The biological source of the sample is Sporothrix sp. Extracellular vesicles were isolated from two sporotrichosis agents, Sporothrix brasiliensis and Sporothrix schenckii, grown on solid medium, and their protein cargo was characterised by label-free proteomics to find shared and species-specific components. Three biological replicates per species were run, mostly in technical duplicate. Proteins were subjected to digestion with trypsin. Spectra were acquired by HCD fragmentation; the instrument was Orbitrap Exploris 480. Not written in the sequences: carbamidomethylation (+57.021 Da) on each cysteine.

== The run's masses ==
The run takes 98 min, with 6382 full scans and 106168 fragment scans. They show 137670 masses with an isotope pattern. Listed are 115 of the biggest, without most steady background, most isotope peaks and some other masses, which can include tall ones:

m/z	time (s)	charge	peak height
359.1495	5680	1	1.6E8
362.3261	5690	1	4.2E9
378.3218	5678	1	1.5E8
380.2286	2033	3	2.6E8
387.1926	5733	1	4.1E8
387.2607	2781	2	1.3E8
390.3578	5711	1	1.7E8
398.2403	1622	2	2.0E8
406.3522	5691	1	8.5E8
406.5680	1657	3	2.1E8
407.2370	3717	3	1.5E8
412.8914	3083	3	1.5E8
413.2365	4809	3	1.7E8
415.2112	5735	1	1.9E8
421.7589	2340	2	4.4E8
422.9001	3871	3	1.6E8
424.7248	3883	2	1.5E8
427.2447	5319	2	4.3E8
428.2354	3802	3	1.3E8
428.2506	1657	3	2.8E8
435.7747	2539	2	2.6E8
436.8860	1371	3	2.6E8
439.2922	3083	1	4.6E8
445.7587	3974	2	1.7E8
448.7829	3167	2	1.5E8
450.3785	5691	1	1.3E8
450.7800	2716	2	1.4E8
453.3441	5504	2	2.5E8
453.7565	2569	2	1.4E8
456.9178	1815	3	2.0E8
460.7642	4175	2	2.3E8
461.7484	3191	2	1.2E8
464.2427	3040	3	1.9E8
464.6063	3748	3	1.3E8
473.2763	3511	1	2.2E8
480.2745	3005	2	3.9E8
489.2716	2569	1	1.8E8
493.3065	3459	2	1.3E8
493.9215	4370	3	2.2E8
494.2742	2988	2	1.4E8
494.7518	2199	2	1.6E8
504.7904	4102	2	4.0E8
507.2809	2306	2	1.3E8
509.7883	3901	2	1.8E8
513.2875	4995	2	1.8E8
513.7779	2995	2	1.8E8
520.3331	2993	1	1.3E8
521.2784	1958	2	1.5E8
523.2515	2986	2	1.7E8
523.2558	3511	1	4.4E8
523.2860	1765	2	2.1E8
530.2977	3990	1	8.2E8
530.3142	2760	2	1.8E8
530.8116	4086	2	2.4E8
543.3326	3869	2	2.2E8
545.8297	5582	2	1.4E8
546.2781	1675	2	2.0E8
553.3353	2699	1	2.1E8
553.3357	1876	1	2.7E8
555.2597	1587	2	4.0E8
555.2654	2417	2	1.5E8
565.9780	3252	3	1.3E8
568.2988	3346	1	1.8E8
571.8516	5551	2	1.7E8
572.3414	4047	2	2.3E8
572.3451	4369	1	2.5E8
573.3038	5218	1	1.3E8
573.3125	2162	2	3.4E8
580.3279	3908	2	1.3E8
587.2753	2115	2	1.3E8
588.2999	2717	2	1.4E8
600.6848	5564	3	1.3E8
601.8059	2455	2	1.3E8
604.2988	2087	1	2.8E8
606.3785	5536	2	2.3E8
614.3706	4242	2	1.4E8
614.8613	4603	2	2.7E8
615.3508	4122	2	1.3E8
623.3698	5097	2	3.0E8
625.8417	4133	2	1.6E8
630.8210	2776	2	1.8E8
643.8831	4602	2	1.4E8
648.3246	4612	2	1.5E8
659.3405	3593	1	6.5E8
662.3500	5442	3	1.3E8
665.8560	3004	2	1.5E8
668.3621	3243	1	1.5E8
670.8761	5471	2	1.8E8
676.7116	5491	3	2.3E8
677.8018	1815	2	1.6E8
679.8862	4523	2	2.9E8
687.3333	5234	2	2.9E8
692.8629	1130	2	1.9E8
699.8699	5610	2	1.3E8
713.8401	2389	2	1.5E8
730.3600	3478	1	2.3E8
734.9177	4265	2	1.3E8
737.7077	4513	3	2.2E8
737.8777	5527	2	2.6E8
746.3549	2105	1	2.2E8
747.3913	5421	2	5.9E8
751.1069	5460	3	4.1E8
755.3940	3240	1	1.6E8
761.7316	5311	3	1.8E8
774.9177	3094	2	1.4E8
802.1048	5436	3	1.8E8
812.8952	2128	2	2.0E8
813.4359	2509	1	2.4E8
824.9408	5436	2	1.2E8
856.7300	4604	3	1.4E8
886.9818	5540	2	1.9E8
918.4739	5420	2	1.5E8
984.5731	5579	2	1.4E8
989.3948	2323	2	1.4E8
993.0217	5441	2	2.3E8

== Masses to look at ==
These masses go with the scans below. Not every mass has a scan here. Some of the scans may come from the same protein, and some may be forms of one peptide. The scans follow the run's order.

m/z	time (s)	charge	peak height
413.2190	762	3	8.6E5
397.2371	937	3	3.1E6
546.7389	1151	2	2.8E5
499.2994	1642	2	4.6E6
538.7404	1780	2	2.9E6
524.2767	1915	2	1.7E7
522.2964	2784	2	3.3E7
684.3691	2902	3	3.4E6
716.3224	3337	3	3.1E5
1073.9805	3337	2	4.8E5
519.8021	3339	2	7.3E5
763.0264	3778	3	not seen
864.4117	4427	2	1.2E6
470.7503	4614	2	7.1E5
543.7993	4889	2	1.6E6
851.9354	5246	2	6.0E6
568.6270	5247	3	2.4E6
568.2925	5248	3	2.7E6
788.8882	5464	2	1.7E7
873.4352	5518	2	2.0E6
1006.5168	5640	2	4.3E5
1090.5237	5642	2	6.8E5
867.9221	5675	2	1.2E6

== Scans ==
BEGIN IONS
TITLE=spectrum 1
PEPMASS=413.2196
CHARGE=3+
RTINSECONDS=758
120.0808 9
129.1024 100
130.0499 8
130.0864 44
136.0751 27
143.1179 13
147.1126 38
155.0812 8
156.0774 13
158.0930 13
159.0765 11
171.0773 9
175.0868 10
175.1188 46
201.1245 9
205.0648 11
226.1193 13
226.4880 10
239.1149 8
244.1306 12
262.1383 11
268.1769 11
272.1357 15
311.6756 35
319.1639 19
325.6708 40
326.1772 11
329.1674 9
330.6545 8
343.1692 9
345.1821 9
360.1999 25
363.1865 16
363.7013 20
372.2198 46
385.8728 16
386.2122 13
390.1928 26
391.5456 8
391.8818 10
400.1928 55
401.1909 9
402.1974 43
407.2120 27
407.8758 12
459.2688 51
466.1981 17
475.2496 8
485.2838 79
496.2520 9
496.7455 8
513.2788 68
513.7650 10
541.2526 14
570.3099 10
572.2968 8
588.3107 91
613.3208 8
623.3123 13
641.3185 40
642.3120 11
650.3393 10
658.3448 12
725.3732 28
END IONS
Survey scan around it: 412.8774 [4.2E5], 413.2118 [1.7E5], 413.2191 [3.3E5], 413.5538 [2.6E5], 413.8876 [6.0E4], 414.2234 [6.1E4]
Fragment annotation:
| m/z | ion |
|---|---|
| 175.1188 | y1 |
| 360.1999 | y3 |
| 459.2688 | y4 |
| 588.3107 | y5 |
| 725.3732 | y6 |
| 363.1865 | y6 2+ |
| 272.1357 | b2 |
| 400.1928 | b3 |
| 513.2788 | b4 |
| 650.3393 | b5 |
| 325.6708 | b5 2+ |
| 390.1928 | b6 2+ |
| 496.7455 | b8 2+ |
| 158.0930 | y1-NH3 |
| 343.1692 | y3-NH3 |
| 570.3099 | y5-H2O |
| 475.2496 | y8-NH3 2+ |
| 496.2520 | b4-NH3 |
| 485.2838 | a4 |
| 407.2120 | precursor-H2O 3+ |
Sequence: RDQIHEVNAR
Reliability: confident, 99%
Close rivals: none found
From: V-type proton ATPase subunit a (VPH1, A0ABP0AWR9, Sporothrix eucalyptigena)

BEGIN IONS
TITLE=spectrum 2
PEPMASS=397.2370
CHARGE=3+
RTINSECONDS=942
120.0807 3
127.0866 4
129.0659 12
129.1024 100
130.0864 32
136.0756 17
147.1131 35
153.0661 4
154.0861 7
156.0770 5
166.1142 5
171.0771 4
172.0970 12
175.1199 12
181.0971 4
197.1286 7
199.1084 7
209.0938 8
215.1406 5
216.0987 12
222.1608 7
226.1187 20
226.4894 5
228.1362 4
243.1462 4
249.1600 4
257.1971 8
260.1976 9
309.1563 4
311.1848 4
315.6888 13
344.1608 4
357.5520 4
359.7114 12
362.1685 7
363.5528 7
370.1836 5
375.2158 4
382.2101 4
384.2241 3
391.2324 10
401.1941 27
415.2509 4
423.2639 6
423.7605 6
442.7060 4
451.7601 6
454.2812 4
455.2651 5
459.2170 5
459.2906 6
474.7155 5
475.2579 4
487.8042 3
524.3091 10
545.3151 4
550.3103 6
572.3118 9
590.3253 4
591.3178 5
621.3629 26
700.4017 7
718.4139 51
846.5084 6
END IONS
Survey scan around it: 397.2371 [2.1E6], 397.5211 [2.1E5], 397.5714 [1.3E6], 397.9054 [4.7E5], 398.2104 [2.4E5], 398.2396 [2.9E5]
Fragment annotation:
| m/z | ion |
|---|---|
| 147.1131 | y1 |
| 260.1976 | y2 |
| 423.2639 | y3 |
| 524.3091 | y4 |
| 621.3629 | y5 |
| 311.1848 | y5 2+ |
| 718.4139 | y6 |
| 359.7114 | y6 2+ |
| 846.5084 | y7 |
| 423.7605 | y7 2+ |
| 487.8042 | y8 2+ |
| 363.5528 | y9 3+ |
| 216.0987 | b2 |
| 384.2241 | b7 2+ |
| 129.1024 | y1-H2O |
| 130.0864 | y1-NH3 |
| 700.4017 | y6-H2O |
| 454.2812 | b4-H2O |
| 455.2651 | b4-NH3 |
| 228.1362 | b4-NH3 2+ |
| 375.2158 | b7-H2O 2+ |
| 391.2324 | precursor-H2O 3+ |
| 181.0971 | internal PT-H2O |
| 199.1084 | internal PT |
| 243.1462 | internal NK |
| 257.1971 | internal KK |
| 475.2579 | internal PTYL |
| 572.3118 | internal PPTYL |
| 136.0756 | imm(Y) |
Sequence: TNKKPPTYLK
Reliability: confident, 99%
Close rivals: none found
From: V-type proton ATPase subunit a (VPH1, A0ABP0AWR9, Sporothrix eucalyptigena)

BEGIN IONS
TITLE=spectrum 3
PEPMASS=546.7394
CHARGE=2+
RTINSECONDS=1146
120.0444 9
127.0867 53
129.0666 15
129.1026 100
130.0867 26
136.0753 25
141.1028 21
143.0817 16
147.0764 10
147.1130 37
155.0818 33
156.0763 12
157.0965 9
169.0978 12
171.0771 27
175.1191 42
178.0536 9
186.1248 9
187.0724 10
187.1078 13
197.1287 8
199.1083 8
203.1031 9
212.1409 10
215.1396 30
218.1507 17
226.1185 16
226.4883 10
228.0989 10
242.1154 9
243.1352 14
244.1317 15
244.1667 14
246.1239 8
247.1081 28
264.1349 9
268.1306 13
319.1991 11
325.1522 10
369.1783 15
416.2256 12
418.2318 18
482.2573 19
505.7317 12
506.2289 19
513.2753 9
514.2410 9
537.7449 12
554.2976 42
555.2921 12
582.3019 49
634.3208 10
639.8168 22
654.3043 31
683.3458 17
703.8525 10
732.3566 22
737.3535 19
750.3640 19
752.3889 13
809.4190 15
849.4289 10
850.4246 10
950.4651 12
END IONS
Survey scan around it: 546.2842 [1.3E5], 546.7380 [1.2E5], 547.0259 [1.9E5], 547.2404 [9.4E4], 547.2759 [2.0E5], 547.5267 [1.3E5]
Fragment annotation:
| m/z | ion |
|---|---|
| 147.1130 | y1 |
| 218.1507 | y2 |
| 319.1991 | y3 |
| 482.2573 | y4 |
| 654.3043 | y6 |
| 129.1026 | y1-H2O |
| 130.0867 | y1-NH3 |
| 264.1349 | a2 |
| 136.0753 | imm(Y) |
Sequence: QYM(+15.99)GDYTAK
Reliability: fairly confident, 90%
Close rivals: none found
From: Reticulon-like protein (SEUCBS140593_000602, A0ABP0AR70, Sporothrix eucalyptigena)

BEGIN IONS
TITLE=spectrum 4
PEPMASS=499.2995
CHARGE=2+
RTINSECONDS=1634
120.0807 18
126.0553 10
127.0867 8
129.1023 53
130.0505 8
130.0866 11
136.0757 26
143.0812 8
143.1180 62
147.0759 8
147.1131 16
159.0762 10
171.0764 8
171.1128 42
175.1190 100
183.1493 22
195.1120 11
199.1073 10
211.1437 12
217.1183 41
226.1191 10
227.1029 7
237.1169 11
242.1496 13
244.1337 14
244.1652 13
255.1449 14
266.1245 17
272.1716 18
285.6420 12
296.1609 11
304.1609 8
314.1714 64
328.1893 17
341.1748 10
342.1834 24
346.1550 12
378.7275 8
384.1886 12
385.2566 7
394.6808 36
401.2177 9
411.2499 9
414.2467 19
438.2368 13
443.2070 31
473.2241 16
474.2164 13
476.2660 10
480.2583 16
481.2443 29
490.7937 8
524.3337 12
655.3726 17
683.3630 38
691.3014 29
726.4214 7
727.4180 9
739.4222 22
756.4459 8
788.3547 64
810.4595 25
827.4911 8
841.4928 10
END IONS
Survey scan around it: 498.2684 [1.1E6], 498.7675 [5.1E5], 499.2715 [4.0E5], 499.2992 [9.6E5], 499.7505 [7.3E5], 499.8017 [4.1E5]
Fragment annotation:
| m/z | ion |
|---|---|
| 175.1190 | y1 |
| 272.1716 | y2 |
| 756.4459 | y6 |
| 378.7275 | y6 2+ |
| 827.4911 | y7 |
| 414.2467 | y7 2+ |
| 171.1128 | b2 |
| 242.1496 | b3 |
| 726.4214 | b7 |
| 255.1449 | y2-NH3 |
| 411.2499 | y3-NH3 |
| 524.3337 | y4-NH3 |
| 739.4222 | y6-NH3 |
| 810.4595 | y7-NH3 |
| 143.1180 | a2 |
Sequence: GLASQLRPR
Reliability: confident, 98%
Close rivals: none found
From: Reticulon-like protein (SEUCBS140593_000602, A0ABP0AR70, Sporothrix eucalyptigena)

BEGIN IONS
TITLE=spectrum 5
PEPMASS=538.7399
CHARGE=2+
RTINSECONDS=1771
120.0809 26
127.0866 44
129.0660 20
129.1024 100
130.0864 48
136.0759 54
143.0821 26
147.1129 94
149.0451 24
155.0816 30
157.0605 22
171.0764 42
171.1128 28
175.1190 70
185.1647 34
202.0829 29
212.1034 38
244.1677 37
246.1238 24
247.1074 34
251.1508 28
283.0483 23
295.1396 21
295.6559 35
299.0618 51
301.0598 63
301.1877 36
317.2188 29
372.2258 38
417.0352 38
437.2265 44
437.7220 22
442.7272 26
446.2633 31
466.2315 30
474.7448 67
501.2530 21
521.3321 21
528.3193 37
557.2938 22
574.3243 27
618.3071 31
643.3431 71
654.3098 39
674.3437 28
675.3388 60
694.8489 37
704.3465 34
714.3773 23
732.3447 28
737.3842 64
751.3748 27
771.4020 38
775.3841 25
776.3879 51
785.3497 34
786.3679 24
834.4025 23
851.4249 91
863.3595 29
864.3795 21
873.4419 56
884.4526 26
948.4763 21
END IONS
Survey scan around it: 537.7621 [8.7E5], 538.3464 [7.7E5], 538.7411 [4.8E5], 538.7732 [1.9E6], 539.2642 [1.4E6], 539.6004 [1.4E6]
Fragment annotation:
| m/z | ion |
|---|---|
| 147.1129 | y1 |
| 654.3098 | y6 |
| 785.3497 | y7 |
| 129.1024 | y1-H2O |
| 130.0864 | y1-NH3 |
| 301.1877 | y3-H2O |
| 136.0759 | imm(Y) |
Sequence: QYMGDYTAK
Reliability: fairly confident, 90%
Close rivals: none found
From: Reticulon-like protein (SEUCBS140593_000602, A0ABP0AR70, Sporothrix eucalyptigena)
Likely interfering peptide: AGPNYQEGLK (2+, m/z 538.77): b2 129.0660, y3 317.2188, y4 446.2633, y6 737.3842, y7 851.4249, y8 948.4763

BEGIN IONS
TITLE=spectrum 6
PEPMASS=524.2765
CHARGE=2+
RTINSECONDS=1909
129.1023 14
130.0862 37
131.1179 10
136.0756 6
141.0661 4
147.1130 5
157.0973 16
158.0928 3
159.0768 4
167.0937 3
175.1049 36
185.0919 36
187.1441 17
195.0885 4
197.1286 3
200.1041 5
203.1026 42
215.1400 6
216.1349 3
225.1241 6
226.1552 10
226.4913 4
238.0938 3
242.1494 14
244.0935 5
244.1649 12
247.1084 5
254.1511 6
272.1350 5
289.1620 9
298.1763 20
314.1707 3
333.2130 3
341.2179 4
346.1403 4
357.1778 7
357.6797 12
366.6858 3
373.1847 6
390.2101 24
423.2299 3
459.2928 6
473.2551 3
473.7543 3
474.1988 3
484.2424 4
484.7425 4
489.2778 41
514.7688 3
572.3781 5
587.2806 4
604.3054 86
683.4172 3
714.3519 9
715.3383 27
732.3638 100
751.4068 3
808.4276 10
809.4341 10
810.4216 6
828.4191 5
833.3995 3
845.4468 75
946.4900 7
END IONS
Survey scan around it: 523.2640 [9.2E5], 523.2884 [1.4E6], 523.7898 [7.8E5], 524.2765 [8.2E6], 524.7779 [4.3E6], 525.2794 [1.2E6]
Fragment annotation:
| m/z | ion |
|---|---|
| 289.1620 | y2 |
| 390.2101 | y3 |
| 489.2778 | y4 |
| 604.3054 | y5 |
| 732.3638 | y6 |
| 366.6858 | y6 2+ |
| 845.4468 | y7 |
| 423.2299 | y7 2+ |
| 946.4900 | y8 |
| 473.7543 | y8 2+ |
| 203.1026 | b2 |
| 158.0928 | y1-NH3 |
| 272.1350 | y2-NH3 |
| 373.1847 | y3-NH3 |
| 587.2806 | y5-NH3 |
| 714.3519 | y6-H2O |
| 715.3383 | y6-NH3 |
| 357.6797 | y6-H2O 2+ |
| 828.4191 | y7-NH3 |
| 185.0919 | b2-H2O |
| 298.1763 | b3-H2O |
| 175.1049 | a2 |
| 187.1441 | internal TL-CO |
| 197.1286 | internal TL-H2O |
| 215.1400 | internal TL |
| 242.1494 | internal LQ |
| 244.0935 | internal QD |
| 357.1778 | internal LQD |
Sequence: TTLQDVTNR
Reliability: confident, 99%
Close rivals: none found
From: V-type proton ATPase subunit a (VPH1, A0ABP0AWR9, Sporothrix eucalyptigena)

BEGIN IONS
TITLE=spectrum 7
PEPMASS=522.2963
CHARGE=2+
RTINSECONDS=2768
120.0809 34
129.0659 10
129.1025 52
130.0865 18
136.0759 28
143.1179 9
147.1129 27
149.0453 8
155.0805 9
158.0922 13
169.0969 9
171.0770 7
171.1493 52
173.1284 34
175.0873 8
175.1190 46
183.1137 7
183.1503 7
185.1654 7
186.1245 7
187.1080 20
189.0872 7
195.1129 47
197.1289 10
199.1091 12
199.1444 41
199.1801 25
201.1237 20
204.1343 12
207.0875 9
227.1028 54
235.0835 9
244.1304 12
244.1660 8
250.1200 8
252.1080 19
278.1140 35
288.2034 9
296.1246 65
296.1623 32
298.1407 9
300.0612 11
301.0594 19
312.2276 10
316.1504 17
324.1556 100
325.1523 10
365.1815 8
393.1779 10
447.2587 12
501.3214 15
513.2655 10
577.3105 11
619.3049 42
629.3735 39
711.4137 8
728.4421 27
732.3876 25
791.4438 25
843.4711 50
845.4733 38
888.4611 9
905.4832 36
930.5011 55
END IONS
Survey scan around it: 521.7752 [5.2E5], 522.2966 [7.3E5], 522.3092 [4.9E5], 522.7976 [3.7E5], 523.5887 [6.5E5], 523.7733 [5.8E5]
Fragment annotation:
| m/z | ion |
|---|---|
| 175.1190 | y1 |
| 288.2034 | y2 |
| 629.3735 | y5 |
| 728.4421 | y6 |
| 843.4711 | y7 |
| 930.5011 | y8 |
| 201.1237 | b2 |
| 316.1504 | b3 |
| 158.0922 | y1-NH3 |
| 711.4137 | y6-NH3 |
| 183.1137 | b2-H2O |
| 298.1407 | b3-H2O |
| 173.1284 | a2 |
Sequence: LSDVQNVLR
Reliability: confident, 99%
Close rivals: none found
From: V-type proton ATPase subunit a (VPH1, A0ABP0AWR9, Sporothrix eucalyptigena)

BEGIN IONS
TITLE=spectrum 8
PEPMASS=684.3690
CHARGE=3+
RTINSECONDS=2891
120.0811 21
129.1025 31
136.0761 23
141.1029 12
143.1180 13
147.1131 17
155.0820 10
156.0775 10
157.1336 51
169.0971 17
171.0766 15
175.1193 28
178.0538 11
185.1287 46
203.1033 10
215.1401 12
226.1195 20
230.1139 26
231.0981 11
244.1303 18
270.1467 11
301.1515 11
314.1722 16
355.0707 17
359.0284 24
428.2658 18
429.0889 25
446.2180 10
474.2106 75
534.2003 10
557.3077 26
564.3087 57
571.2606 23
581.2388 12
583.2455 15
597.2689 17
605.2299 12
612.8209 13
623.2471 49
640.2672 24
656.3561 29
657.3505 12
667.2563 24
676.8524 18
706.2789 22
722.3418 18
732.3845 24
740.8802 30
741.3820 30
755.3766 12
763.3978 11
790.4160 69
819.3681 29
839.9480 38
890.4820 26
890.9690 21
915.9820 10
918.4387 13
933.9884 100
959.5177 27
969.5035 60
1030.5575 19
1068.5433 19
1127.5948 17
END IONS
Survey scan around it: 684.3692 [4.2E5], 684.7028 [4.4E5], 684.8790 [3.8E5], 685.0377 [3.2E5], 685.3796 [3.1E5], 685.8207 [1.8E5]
Fragment annotation:
| m/z | ion |
|---|---|
| 175.1193 | y1 |
| 428.2658 | y4 |
| 557.3077 | y5 |
| 1068.5433 | y10 |
| 612.8209 | y11 2+ |
| 676.8524 | y12 2+ |
| 740.8802 | y13 2+ |
| 790.4160 | y14 2+ |
| 839.9480 | y15 2+ |
| 890.4820 | y16 2+ |
| 933.9884 | y17 2+ |
| 969.5035 | y18 2+ |
| 185.1287 | b2 |
| 157.1336 | a2 |
| 741.3820 | y13 2+ isotope |
Sequence: IASTVVQQRPEGLDEGPVR
Reliability: confident, 99%
Close rivals: none found
From: 3-methylcrotonyl-CoA carboxylase alpha subunit (SEUCBS140593_004404, A0ABP0BMW6, Sporothrix eucalyptigena)

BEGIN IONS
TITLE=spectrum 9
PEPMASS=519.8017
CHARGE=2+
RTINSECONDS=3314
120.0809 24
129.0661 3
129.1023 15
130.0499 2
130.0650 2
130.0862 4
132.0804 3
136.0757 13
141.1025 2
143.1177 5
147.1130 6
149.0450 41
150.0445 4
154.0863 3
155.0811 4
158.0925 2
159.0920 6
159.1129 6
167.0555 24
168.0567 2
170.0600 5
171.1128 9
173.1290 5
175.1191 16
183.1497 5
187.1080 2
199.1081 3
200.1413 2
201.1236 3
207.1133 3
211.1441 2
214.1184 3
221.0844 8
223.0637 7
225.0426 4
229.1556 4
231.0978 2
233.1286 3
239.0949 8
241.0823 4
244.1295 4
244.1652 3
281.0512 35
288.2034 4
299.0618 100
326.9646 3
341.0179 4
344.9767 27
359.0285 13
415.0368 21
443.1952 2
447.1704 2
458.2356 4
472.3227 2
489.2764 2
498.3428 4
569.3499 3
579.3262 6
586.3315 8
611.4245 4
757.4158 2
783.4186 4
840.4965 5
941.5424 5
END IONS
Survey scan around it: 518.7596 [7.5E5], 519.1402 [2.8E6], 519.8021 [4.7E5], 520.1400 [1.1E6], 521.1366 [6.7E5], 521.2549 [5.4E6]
Fragment annotation:
| m/z | ion |
|---|---|
| 175.1191 | y1 |
| 288.2034 | y2 |
| 498.3428 | y4 |
| 611.4245 | y5 |
| 840.4965 | y7 |
| 941.5424 | y8 |
| 199.1081 | b2 |
| 158.0925 | y1-NH3 |
| 171.1128 | a2 |
Sequence: PTNDLPLIR
Reliability: leaning, 80%
Close rivals: none found
From: V-type proton ATPase subunit a (VPH1, A0ABP0AWR9, Sporothrix eucalyptigena), if the peptide is right

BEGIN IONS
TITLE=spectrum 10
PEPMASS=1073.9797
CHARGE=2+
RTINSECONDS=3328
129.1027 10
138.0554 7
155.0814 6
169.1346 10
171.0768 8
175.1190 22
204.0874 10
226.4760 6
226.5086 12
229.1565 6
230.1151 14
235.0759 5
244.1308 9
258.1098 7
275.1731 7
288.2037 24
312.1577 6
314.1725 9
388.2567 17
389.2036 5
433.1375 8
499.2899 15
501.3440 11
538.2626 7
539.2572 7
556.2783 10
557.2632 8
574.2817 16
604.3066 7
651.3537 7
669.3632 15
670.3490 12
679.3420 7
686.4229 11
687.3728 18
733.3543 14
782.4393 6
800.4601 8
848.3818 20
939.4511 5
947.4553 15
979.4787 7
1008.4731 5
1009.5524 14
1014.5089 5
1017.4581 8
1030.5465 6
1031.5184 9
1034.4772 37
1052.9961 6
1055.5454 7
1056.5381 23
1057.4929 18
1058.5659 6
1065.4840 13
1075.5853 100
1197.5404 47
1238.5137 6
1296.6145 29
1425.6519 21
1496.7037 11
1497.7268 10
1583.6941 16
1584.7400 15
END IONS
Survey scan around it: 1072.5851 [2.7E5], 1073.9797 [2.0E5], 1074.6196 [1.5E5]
Fragment annotation:
| m/z | ion |
|---|---|
| 175.1190 | y1 |
| 288.2037 | y2 |
| 604.3066 | y5 |
| 733.3543 | y6 |
| 848.3818 | y7 |
| 947.4553 | y8 |
| 1034.4772 | y9 |
| 1197.5404 | y10 |
| 1296.6145 | y11 |
| 1425.6519 | y12 |
| 1496.7037 | y13 |
| 1583.6941 | y14 |
| 1017.4581 | y9-NH3 |
| 312.1577 | b3-H2O |
Sequence: ISESM(+15.99)SAEVYSVDENSDLR
Reliability: confident, 99%
Close rivals: none found
From: V-type proton ATPase subunit a (VPH1, A0ABP0AWR9, Sporothrix eucalyptigena)

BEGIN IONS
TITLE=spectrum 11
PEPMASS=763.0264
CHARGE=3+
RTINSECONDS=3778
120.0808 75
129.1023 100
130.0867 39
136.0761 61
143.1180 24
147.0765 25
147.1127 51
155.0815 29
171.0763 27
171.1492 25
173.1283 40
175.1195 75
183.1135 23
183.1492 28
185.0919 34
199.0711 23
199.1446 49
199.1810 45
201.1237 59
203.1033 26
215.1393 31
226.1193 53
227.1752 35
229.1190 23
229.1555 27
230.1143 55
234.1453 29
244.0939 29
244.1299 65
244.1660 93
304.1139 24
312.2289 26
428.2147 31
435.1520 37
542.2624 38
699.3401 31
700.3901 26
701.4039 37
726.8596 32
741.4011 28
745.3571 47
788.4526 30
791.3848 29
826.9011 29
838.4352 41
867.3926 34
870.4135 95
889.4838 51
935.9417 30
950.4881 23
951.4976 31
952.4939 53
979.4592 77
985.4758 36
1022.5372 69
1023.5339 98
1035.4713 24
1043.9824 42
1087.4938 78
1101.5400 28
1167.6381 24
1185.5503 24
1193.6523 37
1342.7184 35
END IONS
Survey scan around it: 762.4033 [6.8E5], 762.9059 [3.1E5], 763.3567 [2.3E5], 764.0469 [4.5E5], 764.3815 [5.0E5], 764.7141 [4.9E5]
Fragment annotation:
| m/z | ion |
|---|---|
| 175.1195 | y1 |
| 726.8596 | y12 2+ |
| 791.3848 | y13 2+ |
| 826.9011 | y14 2+ |
| 870.4135 | y15 2+ |
| 935.9417 | y16 2+ |
| 979.4592 | y17 2+ |
| 1043.9824 | y18 2+ |
| 1087.4938 | y19 2+ |
| 201.1237 | b2 |
| 1035.4713 | y18-NH3 2+ |
| 183.1135 | b2-H2O |
| 173.1283 | a2 |
| 304.1139 | internal SES |
| 136.0761 | imm(Y) |
Sequence: ISESMSAEVYSVDENSDLRR
Reliability: fairly confident, 90%
Close rivals: none found
From: V-type proton ATPase subunit a (VPH1, A0ABP0AWR9, Sporothrix eucalyptigena)

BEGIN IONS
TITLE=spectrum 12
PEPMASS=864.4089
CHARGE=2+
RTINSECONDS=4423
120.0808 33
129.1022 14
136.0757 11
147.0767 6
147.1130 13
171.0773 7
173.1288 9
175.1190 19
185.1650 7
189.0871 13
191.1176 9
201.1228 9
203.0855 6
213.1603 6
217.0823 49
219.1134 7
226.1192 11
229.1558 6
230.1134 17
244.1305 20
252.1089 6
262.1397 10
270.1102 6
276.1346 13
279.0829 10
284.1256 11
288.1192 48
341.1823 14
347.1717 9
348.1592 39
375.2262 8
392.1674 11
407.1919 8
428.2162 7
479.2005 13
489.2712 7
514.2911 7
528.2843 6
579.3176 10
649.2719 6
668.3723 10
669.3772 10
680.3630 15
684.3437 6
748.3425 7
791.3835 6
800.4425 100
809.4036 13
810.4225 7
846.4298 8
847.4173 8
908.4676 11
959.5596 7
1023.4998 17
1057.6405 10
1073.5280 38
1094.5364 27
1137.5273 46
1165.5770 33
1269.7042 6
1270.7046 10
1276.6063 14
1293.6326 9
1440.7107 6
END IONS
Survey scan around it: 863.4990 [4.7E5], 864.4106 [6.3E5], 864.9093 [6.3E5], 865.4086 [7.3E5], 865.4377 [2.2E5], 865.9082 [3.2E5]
Fragment annotation:
| m/z | ion |
|---|---|
| 147.1130 | y1 |
| 262.1397 | y2 |
| 375.2262 | y3 |
| 579.3176 | y5 |
| 680.3630 | y6 |
| 809.4036 | y7 |
| 908.4676 | y8 |
| 1023.4998 | y9 |
| 1094.5364 | y10 |
| 1165.5770 | y11 |
| 1293.6326 | y12 |
| 1440.7107 | y13 |
| 217.0823 | b2 |
| 288.1192 | b3 |
| 129.1022 | y1-H2O |
| 244.1305 | y2-H2O |
| 1276.6063 | y12-NH3 |
| 270.1102 | b3-H2O |
| 189.0871 | a2 |
| 347.1717 | internal AFQ |
| 120.0808 | imm(F) |
Sequence: SEAFQAADVETGFIDK
Reliability: confident, 99%
Close rivals: none found
From: 3-methylcrotonyl-CoA carboxylase alpha subunit (SEUCBS140593_004404, A0ABP0BMW6, Sporothrix eucalyptigena)

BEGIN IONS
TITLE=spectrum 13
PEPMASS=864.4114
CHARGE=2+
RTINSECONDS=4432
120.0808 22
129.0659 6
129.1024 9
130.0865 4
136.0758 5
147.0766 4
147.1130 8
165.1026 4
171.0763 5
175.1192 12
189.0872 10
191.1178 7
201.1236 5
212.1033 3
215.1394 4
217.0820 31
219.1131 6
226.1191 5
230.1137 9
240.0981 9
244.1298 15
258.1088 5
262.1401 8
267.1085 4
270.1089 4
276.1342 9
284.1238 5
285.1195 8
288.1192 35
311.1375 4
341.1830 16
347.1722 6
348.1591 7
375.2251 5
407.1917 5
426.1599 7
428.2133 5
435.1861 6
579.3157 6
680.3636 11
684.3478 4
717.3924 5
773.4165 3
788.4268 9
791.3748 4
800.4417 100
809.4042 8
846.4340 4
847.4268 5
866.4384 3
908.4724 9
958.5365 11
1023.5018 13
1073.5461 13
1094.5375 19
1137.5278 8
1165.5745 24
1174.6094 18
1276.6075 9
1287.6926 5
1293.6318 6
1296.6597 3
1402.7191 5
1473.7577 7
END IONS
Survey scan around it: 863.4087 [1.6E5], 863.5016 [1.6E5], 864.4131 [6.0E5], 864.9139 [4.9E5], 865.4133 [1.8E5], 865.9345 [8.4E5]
Same precursor as scan 12 and at about the same time. Shared peaks include that scan's y5, y6, y7, y8, y9, y10, y11 and y12.
Fragment annotation:
| m/z | ion |
|---|---|
| 147.1130 | y1 |
| 262.1401 | y2 |
| 375.2251 | y3 |
| 579.3157 | y5 |
| 680.3636 | y6 |
| 809.4042 | y7 |
| 908.4724 | y8 |
| 1023.5018 | y9 |
| 1094.5375 | y10 |
| 1165.5745 | y11 |
| 1293.6318 | y12 |
| 217.0820 | b2 |
| 288.1192 | b3 |
| 435.1861 | b4 |
| 129.1024 | y1-H2O |
| 130.0865 | y1-NH3 |
| 244.1298 | y2-H2O |
| 1276.6075 | y12-NH3 |
| 270.1089 | b3-H2O |
| 189.0872 | a2 |
| 407.1917 | a4 |
| 258.1088 | internal AAD |
| 347.1722 | internal AFQ |
| 120.0808 | imm(F) |
Sequence: SEAFQAADVETGFIDK
Reliability: confident, 99%
Close rivals: none found
From: 3-methylcrotonyl-CoA carboxylase alpha subunit (SEUCBS140593_004404, A0ABP0BMW6, Sporothrix eucalyptigena)

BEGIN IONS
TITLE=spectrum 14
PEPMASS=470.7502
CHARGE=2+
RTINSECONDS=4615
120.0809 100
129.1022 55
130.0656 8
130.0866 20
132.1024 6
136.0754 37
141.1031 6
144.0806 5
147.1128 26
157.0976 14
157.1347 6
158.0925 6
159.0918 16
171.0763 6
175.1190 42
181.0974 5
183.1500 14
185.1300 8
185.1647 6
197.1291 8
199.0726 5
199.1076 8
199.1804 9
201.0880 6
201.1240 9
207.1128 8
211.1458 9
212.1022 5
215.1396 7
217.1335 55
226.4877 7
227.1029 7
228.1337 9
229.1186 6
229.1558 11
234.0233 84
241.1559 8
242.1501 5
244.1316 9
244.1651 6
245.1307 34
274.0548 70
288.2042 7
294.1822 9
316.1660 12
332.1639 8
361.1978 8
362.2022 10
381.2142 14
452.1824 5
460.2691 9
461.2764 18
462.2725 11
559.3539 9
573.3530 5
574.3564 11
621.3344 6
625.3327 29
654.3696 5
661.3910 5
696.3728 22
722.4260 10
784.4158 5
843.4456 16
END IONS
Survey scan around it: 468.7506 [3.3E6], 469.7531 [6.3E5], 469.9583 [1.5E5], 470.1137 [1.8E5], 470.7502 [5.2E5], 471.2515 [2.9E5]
Fragment annotation:
| m/z | ion |
|---|---|
| 147.1128 | y1 |
| 294.1822 | y2 |
| 381.2142 | y3 |
| 625.3327 | y5 |
| 696.3728 | y6 |
| 843.4456 | y7 |
| 245.1307 | b2 |
| 316.1660 | b3 |
| 129.1022 | y1-H2O |
| 130.0866 | y1-NH3 |
| 217.1335 | a2 |
| 332.1639 | internal PFS |
| 120.0809 | imm(F) |
Sequence: PFAPFSFK
Reliability: confident, 99%
Close rivals: none found
From: V-type proton ATPase subunit a (VPH1, A0ABP0AWR9, Sporothrix eucalyptigena)

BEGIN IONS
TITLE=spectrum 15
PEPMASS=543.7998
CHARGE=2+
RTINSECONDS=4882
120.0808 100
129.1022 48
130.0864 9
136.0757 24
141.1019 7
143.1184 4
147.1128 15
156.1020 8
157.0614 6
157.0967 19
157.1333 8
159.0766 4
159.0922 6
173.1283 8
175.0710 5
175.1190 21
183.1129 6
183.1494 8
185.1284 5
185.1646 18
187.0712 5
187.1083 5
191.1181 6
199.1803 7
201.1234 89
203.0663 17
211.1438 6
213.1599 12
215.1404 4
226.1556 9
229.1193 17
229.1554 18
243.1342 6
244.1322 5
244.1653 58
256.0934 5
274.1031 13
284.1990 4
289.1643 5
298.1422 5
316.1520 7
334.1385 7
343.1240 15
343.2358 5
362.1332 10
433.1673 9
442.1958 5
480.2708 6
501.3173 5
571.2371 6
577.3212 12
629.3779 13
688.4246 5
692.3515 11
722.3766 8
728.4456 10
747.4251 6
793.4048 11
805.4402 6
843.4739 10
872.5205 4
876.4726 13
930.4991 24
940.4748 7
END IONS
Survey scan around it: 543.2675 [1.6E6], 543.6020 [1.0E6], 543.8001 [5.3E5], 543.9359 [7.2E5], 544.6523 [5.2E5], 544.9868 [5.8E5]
Relative to scan 7, the neutral mass is about 43.01 Da heavier. Shared peaks include scan 7's y1, y5, y6, y7 and y8. Shifted by that mass: scan 7's b2 to 244.1322.
Fragment annotation:
| m/z | ion |
|---|---|
| 175.1190 | y1 |
| 501.3173 | y4 |
| 629.3779 | y5 |
| 728.4456 | y6 |
| 843.4739 | y7 |
| 930.4991 | y8 |
| 157.0967 | b1 |
| 244.1322 | b2 |
| 129.1022 | a1 |
Sequence: (+43.01)-LSDVQNVLR
Reliability: fairly confident, 85%
Close rivals: none found
From: V-type proton ATPase subunit a (VPH1, A0ABP0AWR9, Sporothrix eucalyptigena)

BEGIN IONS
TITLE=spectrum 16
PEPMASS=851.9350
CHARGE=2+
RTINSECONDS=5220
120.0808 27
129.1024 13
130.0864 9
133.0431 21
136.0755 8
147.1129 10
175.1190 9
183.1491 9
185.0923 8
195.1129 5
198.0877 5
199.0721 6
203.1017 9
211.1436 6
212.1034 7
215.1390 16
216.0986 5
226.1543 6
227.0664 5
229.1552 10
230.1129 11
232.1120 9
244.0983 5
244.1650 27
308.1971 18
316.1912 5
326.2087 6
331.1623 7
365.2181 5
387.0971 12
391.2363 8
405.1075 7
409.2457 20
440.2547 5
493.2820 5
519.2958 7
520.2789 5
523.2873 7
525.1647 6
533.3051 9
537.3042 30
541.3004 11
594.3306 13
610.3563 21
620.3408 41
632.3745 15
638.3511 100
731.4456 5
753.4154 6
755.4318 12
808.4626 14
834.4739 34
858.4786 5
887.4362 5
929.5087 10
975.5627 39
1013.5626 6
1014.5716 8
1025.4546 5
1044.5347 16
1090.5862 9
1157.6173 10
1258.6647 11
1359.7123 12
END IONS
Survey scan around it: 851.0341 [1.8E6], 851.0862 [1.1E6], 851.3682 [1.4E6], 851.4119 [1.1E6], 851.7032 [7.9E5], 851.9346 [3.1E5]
Fragment annotation:
| m/z | ion |
|---|---|
| 175.1190 | y1 |
| 929.5087 | y8 |
| 1044.5347 | y9 |
| 1157.6173 | y10 |
| 1258.6647 | y11 |
| 1359.7123 | y12 |
| 216.0986 | b2 |
| 198.0877 | b2-H2O |
| 199.0721 | b2-NH3 |
Sequence: NTQTTLDAELEQIAR
Reliability: fairly confident, 90%
Close rivals: none found
From: V-type proton ATPase subunit a (VPH1, A0ABP0AWR9, Sporothrix eucalyptigena)

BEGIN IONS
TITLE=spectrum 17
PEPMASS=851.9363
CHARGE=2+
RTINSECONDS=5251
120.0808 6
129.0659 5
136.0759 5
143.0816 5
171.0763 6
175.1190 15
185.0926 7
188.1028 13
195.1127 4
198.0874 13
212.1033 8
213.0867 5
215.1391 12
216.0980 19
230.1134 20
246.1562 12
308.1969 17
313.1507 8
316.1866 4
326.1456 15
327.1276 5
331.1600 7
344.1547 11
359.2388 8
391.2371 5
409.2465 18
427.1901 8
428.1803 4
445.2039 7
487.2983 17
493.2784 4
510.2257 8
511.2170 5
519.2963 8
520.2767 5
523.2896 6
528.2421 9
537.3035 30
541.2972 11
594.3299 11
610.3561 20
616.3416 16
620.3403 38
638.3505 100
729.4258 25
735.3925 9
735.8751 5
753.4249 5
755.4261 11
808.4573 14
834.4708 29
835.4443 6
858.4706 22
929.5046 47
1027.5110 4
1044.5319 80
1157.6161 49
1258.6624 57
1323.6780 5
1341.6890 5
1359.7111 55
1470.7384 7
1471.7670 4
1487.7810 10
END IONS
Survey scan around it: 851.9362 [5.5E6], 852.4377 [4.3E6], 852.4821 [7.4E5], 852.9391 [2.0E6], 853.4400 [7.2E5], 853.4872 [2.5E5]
The same precursor as scan 16. Shared peaks include scan 16's b2, y1, y8, y9, y10, y11 and y12.
Fragment annotation:
| m/z | ion |
|---|---|
| 175.1190 | y1 |
| 246.1562 | y2 |
| 359.2388 | y3 |
| 487.2983 | y4 |
| 616.3416 | y5 |
| 729.4258 | y6 |
| 858.4706 | y7 |
| 929.5046 | y8 |
| 1044.5319 | y9 |
| 1157.6161 | y10 |
| 1258.6624 | y11 |
| 1359.7111 | y12 |
| 1487.7810 | y13 |
| 216.0980 | b2 |
| 344.1547 | b3 |
| 445.2039 | b4 |
| 1027.5110 | y9-NH3 |
| 1341.6890 | y12-H2O |
| 1470.7384 | y13-NH3 |
| 735.8751 | y13-NH3 2+ |
| 198.0874 | b2-H2O |
| 326.1456 | b3-H2O |
| 327.1276 | b3-NH3 |
| 427.1901 | b4-H2O |
| 428.1803 | b4-NH3 |
| 528.2421 | b5-H2O |
| 188.1028 | a2 |
| 212.1033 | internal TQ-H2O |
| 215.1391 | internal TL |
| 230.1134 | internal TQ |
| 313.1507 | internal TQT-H2O |
| 316.1866 | internal TTL |
| 331.1600 | internal TQT |
Sequence: NTQTTLDAELEQIAR
Reliability: confident, 99%
Close rivals: none found
From: V-type proton ATPase subunit a (VPH1, A0ABP0AWR9, Sporothrix eucalyptigena)

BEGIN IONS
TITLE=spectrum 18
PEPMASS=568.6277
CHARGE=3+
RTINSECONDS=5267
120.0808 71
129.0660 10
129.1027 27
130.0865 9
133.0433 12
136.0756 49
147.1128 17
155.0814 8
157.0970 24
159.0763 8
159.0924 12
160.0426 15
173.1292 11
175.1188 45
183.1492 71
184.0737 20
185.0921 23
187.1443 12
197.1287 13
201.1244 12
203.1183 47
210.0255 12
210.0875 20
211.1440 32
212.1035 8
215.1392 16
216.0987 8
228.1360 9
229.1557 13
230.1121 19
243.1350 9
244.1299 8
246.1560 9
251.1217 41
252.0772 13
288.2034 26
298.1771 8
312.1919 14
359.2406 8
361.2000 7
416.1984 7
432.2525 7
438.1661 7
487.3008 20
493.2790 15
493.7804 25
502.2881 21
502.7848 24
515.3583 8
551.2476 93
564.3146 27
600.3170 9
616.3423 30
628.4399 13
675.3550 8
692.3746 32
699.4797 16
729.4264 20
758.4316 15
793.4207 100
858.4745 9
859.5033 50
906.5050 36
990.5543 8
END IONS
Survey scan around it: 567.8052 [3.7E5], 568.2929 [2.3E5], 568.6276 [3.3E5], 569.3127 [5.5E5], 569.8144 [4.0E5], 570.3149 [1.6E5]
Fragment annotation:
| m/z | ion |
|---|---|
| 175.1188 | y1 |
| 246.1560 | y2 |
| 359.2406 | y3 |
| 487.3008 | y4 |
| 616.3423 | y5 |
| 729.4264 | y6 |
| 858.4745 | y7 |
| 216.0987 | b2 |
Sequence: NTQTTLDAELEQIAR as its M+1 isotope
Reliability: fairly confident, 90%
Close rivals: none found
From: V-type proton ATPase subunit a (VPH1, A0ABP0AWR9, Sporothrix eucalyptigena)

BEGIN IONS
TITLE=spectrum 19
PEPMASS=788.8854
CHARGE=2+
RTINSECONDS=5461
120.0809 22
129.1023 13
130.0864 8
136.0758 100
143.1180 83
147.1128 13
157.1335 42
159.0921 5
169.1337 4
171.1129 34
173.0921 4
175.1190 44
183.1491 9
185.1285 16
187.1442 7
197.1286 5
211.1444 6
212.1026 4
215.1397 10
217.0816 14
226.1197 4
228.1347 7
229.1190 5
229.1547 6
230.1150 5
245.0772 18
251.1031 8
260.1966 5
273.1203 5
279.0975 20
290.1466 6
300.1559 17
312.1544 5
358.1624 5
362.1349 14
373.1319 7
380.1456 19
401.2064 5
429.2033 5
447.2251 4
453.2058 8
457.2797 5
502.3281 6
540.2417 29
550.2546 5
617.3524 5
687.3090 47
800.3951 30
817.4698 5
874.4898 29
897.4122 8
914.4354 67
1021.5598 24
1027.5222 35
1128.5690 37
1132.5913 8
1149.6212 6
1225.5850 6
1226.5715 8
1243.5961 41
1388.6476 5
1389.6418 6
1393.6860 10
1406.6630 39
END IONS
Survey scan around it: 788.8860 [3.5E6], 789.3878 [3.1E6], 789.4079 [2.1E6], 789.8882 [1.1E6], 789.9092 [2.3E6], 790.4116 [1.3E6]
Fragment annotation:
| m/z | ion |
|---|---|
| 175.1190 | y1 |
| 290.1466 | y2 |
| 453.2058 | y3 |
| 540.2417 | y4 |
| 687.3090 | y5 |
| 800.3951 | y6 |
| 914.4354 | y7 |
| 1027.5222 | y8 |
| 1128.5690 | y9 |
| 1243.5961 | y10 |
| 1406.6630 | y11 |
| 171.1129 | b2 |
| 550.2546 | b5 |
| 273.1203 | y2-NH3 |
| 897.4122 | y7-NH3 |
| 1225.5850 | y10-H2O |
| 1226.5715 | y10-NH3 |
| 1388.6476 | y11-H2O |
| 1389.6418 | y11-NH3 |
| 143.1180 | a2 |
| 187.1442 | internal TL-CO |
| 197.1286 | internal TL-H2O |
| 215.1397 | internal TL |
| 217.0816 | internal N(+0.98)T |
| 228.1347 | internal LN |
| 251.1031 | internal SY |
| 279.0975 | internal YN(+0.98) |
| 362.1349 | internal YN(+0.98)T-H2O |
| 380.1456 | internal YN(+0.98)T |
| 120.0809 | imm(F) |
| 136.0758 | imm(Y) |
Sequence: AVYN(+0.98)TLNLFSYDR
Reliability: confident, 99%
Close rivals: none found
From: V-type proton ATPase subunit a (VPH1, A0ABP0AWR9, Sporothrix eucalyptigena)

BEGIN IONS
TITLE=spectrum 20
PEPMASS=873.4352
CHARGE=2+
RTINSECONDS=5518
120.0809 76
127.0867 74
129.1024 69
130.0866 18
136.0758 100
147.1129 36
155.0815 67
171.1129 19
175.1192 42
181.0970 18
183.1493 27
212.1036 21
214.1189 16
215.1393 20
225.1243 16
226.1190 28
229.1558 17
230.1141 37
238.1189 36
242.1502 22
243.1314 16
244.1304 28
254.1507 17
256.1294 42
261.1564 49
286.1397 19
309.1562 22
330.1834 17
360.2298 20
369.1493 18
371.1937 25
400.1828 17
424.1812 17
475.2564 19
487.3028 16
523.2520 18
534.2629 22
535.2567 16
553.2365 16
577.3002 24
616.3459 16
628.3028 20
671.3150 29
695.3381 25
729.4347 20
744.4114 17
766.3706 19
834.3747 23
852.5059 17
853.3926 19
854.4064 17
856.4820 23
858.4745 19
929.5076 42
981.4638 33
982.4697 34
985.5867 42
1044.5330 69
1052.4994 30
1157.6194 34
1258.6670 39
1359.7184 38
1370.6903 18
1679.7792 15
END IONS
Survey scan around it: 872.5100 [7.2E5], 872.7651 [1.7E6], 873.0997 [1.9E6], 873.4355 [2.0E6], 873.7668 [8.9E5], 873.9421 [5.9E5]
Against scan 17, the neutral mass is about 43.00 Da heavier. The peaks in common include that scan's y5, y6, y7, y8, y9, y10, y11 and y12.
Fragment annotation:
| m/z | ion |
|---|---|
| 175.1192 | y1 |
| 487.3028 | y4 |
| 616.3459 | y5 |
| 729.4347 | y6 |
| 858.4745 | y7 |
| 929.5076 | y8 |
| 1044.5330 | y9 |
| 1157.6194 | y10 |
| 1258.6670 | y11 |
| 1359.7184 | y12 |
| 369.1493 | b3-H2O |
Sequence: (+43.01)-NTQTTLDAELEQIAR
Reliability: leaning, 80%
Close rivals: none found
From: V-type proton ATPase subunit a (VPH1, A0ABP0AWR9, Sporothrix eucalyptigena), if the peptide is right

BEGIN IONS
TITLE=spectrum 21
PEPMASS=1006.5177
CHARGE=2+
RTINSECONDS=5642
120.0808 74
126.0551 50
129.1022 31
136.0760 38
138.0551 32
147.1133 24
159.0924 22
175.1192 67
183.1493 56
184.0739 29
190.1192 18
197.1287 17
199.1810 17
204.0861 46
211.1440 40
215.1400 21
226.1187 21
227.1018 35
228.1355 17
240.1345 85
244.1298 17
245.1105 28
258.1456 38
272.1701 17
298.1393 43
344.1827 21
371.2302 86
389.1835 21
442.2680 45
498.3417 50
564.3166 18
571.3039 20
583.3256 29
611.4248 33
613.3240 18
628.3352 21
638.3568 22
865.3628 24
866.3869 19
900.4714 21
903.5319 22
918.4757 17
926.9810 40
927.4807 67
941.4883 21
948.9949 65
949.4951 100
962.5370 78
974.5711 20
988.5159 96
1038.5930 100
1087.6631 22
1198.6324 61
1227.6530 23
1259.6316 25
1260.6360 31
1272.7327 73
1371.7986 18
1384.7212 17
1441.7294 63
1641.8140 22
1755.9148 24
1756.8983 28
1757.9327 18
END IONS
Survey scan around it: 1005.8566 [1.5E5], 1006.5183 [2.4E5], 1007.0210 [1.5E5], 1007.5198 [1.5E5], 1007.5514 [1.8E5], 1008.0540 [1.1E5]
Fragment annotation:
| m/z | ion |
|---|---|
| 175.1192 | y1 |
| 498.3417 | y4 |
| 611.4248 | y5 |
| 1038.5930 | y9 |
| 1198.6324 | y10 |
| 1384.7212 | y11 |
| 1441.7294 | y12 |
| 1641.8140 | y14 |
| 258.1456 | b2 |
| 371.2302 | b3 |
| 442.2680 | b4 |
| 571.3039 | b5 |
| 628.3352 | b6 |
| 240.1345 | b2-H2O |
| 159.0924 | imm(W) |
Sequence: (+43.01)-TLIAEGWCPTNDLPLIR
Reliability: fairly confident, 90%
Close rivals: none found
From: V-type proton ATPase subunit a (VPH1, A0ABP0AWR9, Sporothrix eucalyptigena)

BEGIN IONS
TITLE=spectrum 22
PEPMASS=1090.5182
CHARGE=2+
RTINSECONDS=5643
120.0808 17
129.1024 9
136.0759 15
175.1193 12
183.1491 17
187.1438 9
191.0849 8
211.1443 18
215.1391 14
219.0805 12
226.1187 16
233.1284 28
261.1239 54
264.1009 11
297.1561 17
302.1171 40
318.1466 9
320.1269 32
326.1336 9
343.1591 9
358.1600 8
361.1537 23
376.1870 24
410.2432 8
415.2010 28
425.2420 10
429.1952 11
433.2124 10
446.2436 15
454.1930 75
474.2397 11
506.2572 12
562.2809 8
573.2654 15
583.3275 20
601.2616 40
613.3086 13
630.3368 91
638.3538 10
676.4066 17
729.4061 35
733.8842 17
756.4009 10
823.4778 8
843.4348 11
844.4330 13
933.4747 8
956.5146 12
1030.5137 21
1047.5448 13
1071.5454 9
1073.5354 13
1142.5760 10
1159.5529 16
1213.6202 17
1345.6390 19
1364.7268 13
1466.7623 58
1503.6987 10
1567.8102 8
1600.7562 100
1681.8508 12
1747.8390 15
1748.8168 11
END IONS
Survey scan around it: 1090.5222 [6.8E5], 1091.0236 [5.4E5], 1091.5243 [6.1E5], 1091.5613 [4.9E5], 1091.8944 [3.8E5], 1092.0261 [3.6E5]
Fragment annotation:
| m/z | ion |
|---|---|
| 175.1193 | y1 |
| 630.3368 | y5 |
| 729.4061 | y6 |
| 844.4330 | y7 |
| 1030.5137 | y8 |
| 1159.5529 | y9 |
| 1345.6390 | y10 |
| 1503.6987 | y12 |
| 1600.7562 | y13 |
| 1747.8390 | y14 |
| 219.0805 | b2 |
| 320.1269 | b3 |
| 433.2124 | b4 |
| 613.3086 | y5-NH3 |
| 302.1171 | b3-H2O |
| 415.2010 | b4-H2O |
| 191.0849 | a2 |
| 120.0808 | imm(F) |
Sequence: SMTLFPSAWEWDVPPNFR
Reliability: confident, 99%
Close rivals: none found
From: V-type proton ATPase subunit a (VPH1, A0ABP0AWR9, Sporothrix eucalyptigena)

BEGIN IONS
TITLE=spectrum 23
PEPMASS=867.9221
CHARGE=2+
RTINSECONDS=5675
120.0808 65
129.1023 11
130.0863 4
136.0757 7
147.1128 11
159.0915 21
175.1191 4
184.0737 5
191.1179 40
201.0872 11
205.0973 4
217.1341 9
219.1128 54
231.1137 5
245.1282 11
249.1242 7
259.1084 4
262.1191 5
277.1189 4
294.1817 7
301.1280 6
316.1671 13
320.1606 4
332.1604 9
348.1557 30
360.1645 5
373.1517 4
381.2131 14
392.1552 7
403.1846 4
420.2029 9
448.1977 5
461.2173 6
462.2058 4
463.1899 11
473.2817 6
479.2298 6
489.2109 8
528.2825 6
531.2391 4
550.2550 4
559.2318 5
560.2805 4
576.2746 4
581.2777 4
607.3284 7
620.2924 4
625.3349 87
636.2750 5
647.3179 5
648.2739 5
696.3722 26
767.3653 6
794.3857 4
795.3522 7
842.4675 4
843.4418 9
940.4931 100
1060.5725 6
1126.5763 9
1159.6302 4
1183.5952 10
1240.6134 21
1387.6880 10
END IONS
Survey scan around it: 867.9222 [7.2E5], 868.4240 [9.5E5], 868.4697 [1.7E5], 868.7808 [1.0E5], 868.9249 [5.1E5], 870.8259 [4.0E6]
Against scan 14, this peptide measures about 794.34 Da heavier. Shared peaks include that scan's y1, y2, y3, y5, y6 and y7.
Fragment annotation:
| m/z | ion |
|---|---|
| 147.1128 | y1 |
| 294.1817 | y2 |
| 381.2131 | y3 |
| 528.2825 | y4 |
| 625.3349 | y5 |
| 696.3722 | y6 |
| 843.4418 | y7 |
| 940.4931 | y8 |
| 1126.5763 | y9 |
| 1183.5952 | y10 |
| 1240.6134 | y11 |
| 1387.6880 | y12 |
| 794.3857 | y14 2+ |
| 219.1128 | b2 |
| 348.1557 | b3 |
| 795.3522 | b7 |
| 129.1023 | y1-H2O |
| 130.0863 | y1-NH3 |
| 607.3284 | y5-H2O |
| 191.1179 | a2 |
| 320.1606 | a3 |
| 201.0872 | internal AE |
| 205.0973 | internal FG |
| 217.1341 | internal PF-CO |
| 245.1282 | internal PF |
| 249.1242 | internal EF-CO |
| 259.1084 | internal EF-H2O |
| 262.1191 | internal FGG |
| 277.1189 | internal EF |
| 301.1280 | internal GGW |
| 316.1671 | internal PFA |
| 332.1604 | internal PFS |
| 448.1977 | internal FGGW |
| 479.2298 | internal PFSF |
| 647.3179 | internal PFAPFS |
| 120.0808 | imm(F) |
| 159.0915 | imm(W) |
Sequence: FAEFGGWPFAPFSFK
Reliability: confident, 99%
Close rivals: none found
From: V-type proton ATPase subunit a (VPH1, A0ABP0AWR9, Sporothrix eucalyptigena)

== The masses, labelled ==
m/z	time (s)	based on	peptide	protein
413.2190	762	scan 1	RDQIHEVNAR	VPH1
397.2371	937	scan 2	TNKKPPTYLK	VPH1
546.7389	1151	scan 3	QYM(+15.99)GDYTAK	Reticulon-like protein (A0ABP0AR70)
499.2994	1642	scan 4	GLASQLRPR	Reticulon-like protein (A0ABP0AR70)
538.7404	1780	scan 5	QYMGDYTAK	Reticulon-like protein (A0ABP0AR70)
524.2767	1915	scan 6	TTLQDVTNR	VPH1
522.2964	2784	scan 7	LSDVQNVLR	VPH1
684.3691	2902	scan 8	IASTVVQQRPEGLDEGPVR	3-methylcrotonyl-CoA carboxylase alpha subunit (A0ABP0BMW6)
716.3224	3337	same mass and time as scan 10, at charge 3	ISESM(+15.99)SAEVYSVDENSDLR	VPH1
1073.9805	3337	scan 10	ISESM(+15.99)SAEVYSVDENSDLR	VPH1
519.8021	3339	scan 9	PTNDLPLIR (uncertain)	VPH1, if the peptide is right
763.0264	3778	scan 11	ISESMSAEVYSVDENSDLRR	VPH1
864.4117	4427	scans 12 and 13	SEAFQAADVETGFIDK	3-methylcrotonyl-CoA carboxylase alpha subunit (A0ABP0BMW6)
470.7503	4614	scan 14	PFAPFSFK	VPH1
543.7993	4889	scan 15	(+43.01)-LSDVQNVLR	VPH1
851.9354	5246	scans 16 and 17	NTQTTLDAELEQIAR	VPH1
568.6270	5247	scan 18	NTQTTLDAELEQIAR as its M+1 isotope	VPH1
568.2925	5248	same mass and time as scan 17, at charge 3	NTQTTLDAELEQIAR	VPH1
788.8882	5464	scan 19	AVYN(+0.98)TLNLFSYDR	VPH1
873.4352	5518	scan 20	(+43.01)-NTQTTLDAELEQIAR (uncertain)	VPH1, if the peptide is right
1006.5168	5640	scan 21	(+43.01)-TLIAEGWCPTNDLPLIR	VPH1
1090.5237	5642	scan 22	SMTLFPSAWEWDVPPNFR	VPH1
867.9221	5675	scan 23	FAEFGGWPFAPFSFK	VPH1

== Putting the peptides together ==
- Scans 1, 2, 6, 7, 10, 11, 14, 15, 16, 17, 18, 19, 21, 22 and 23: 12 peptides of V-type proton ATPase subunit a (VPH1, A0ABP0AWR9, Sporothrix eucalyptigena). These scans cover residues 267-319, 333-345, 349-374, 388-397, 500-517 and 861-875 of its 889 residues. Scans 9 and 20 may belong here too.
- Scans 3, 4 and 5: 2 peptides of Reticulon-like protein (SEUCBS140593_000602, A0ABP0AR70, Sporothrix eucalyptigena). These scans cover residues 100-108 and 227-235 of its 310 residues.
- Scans 8, 12 and 13: 2 peptides of 3-methylcrotonyl-CoA carboxylase alpha subunit (SEUCBS140593_004404, A0ABP0BMW6, Sporothrix eucalyptigena). These scans cover residues 482-497 and 637-655 of its 765 residues.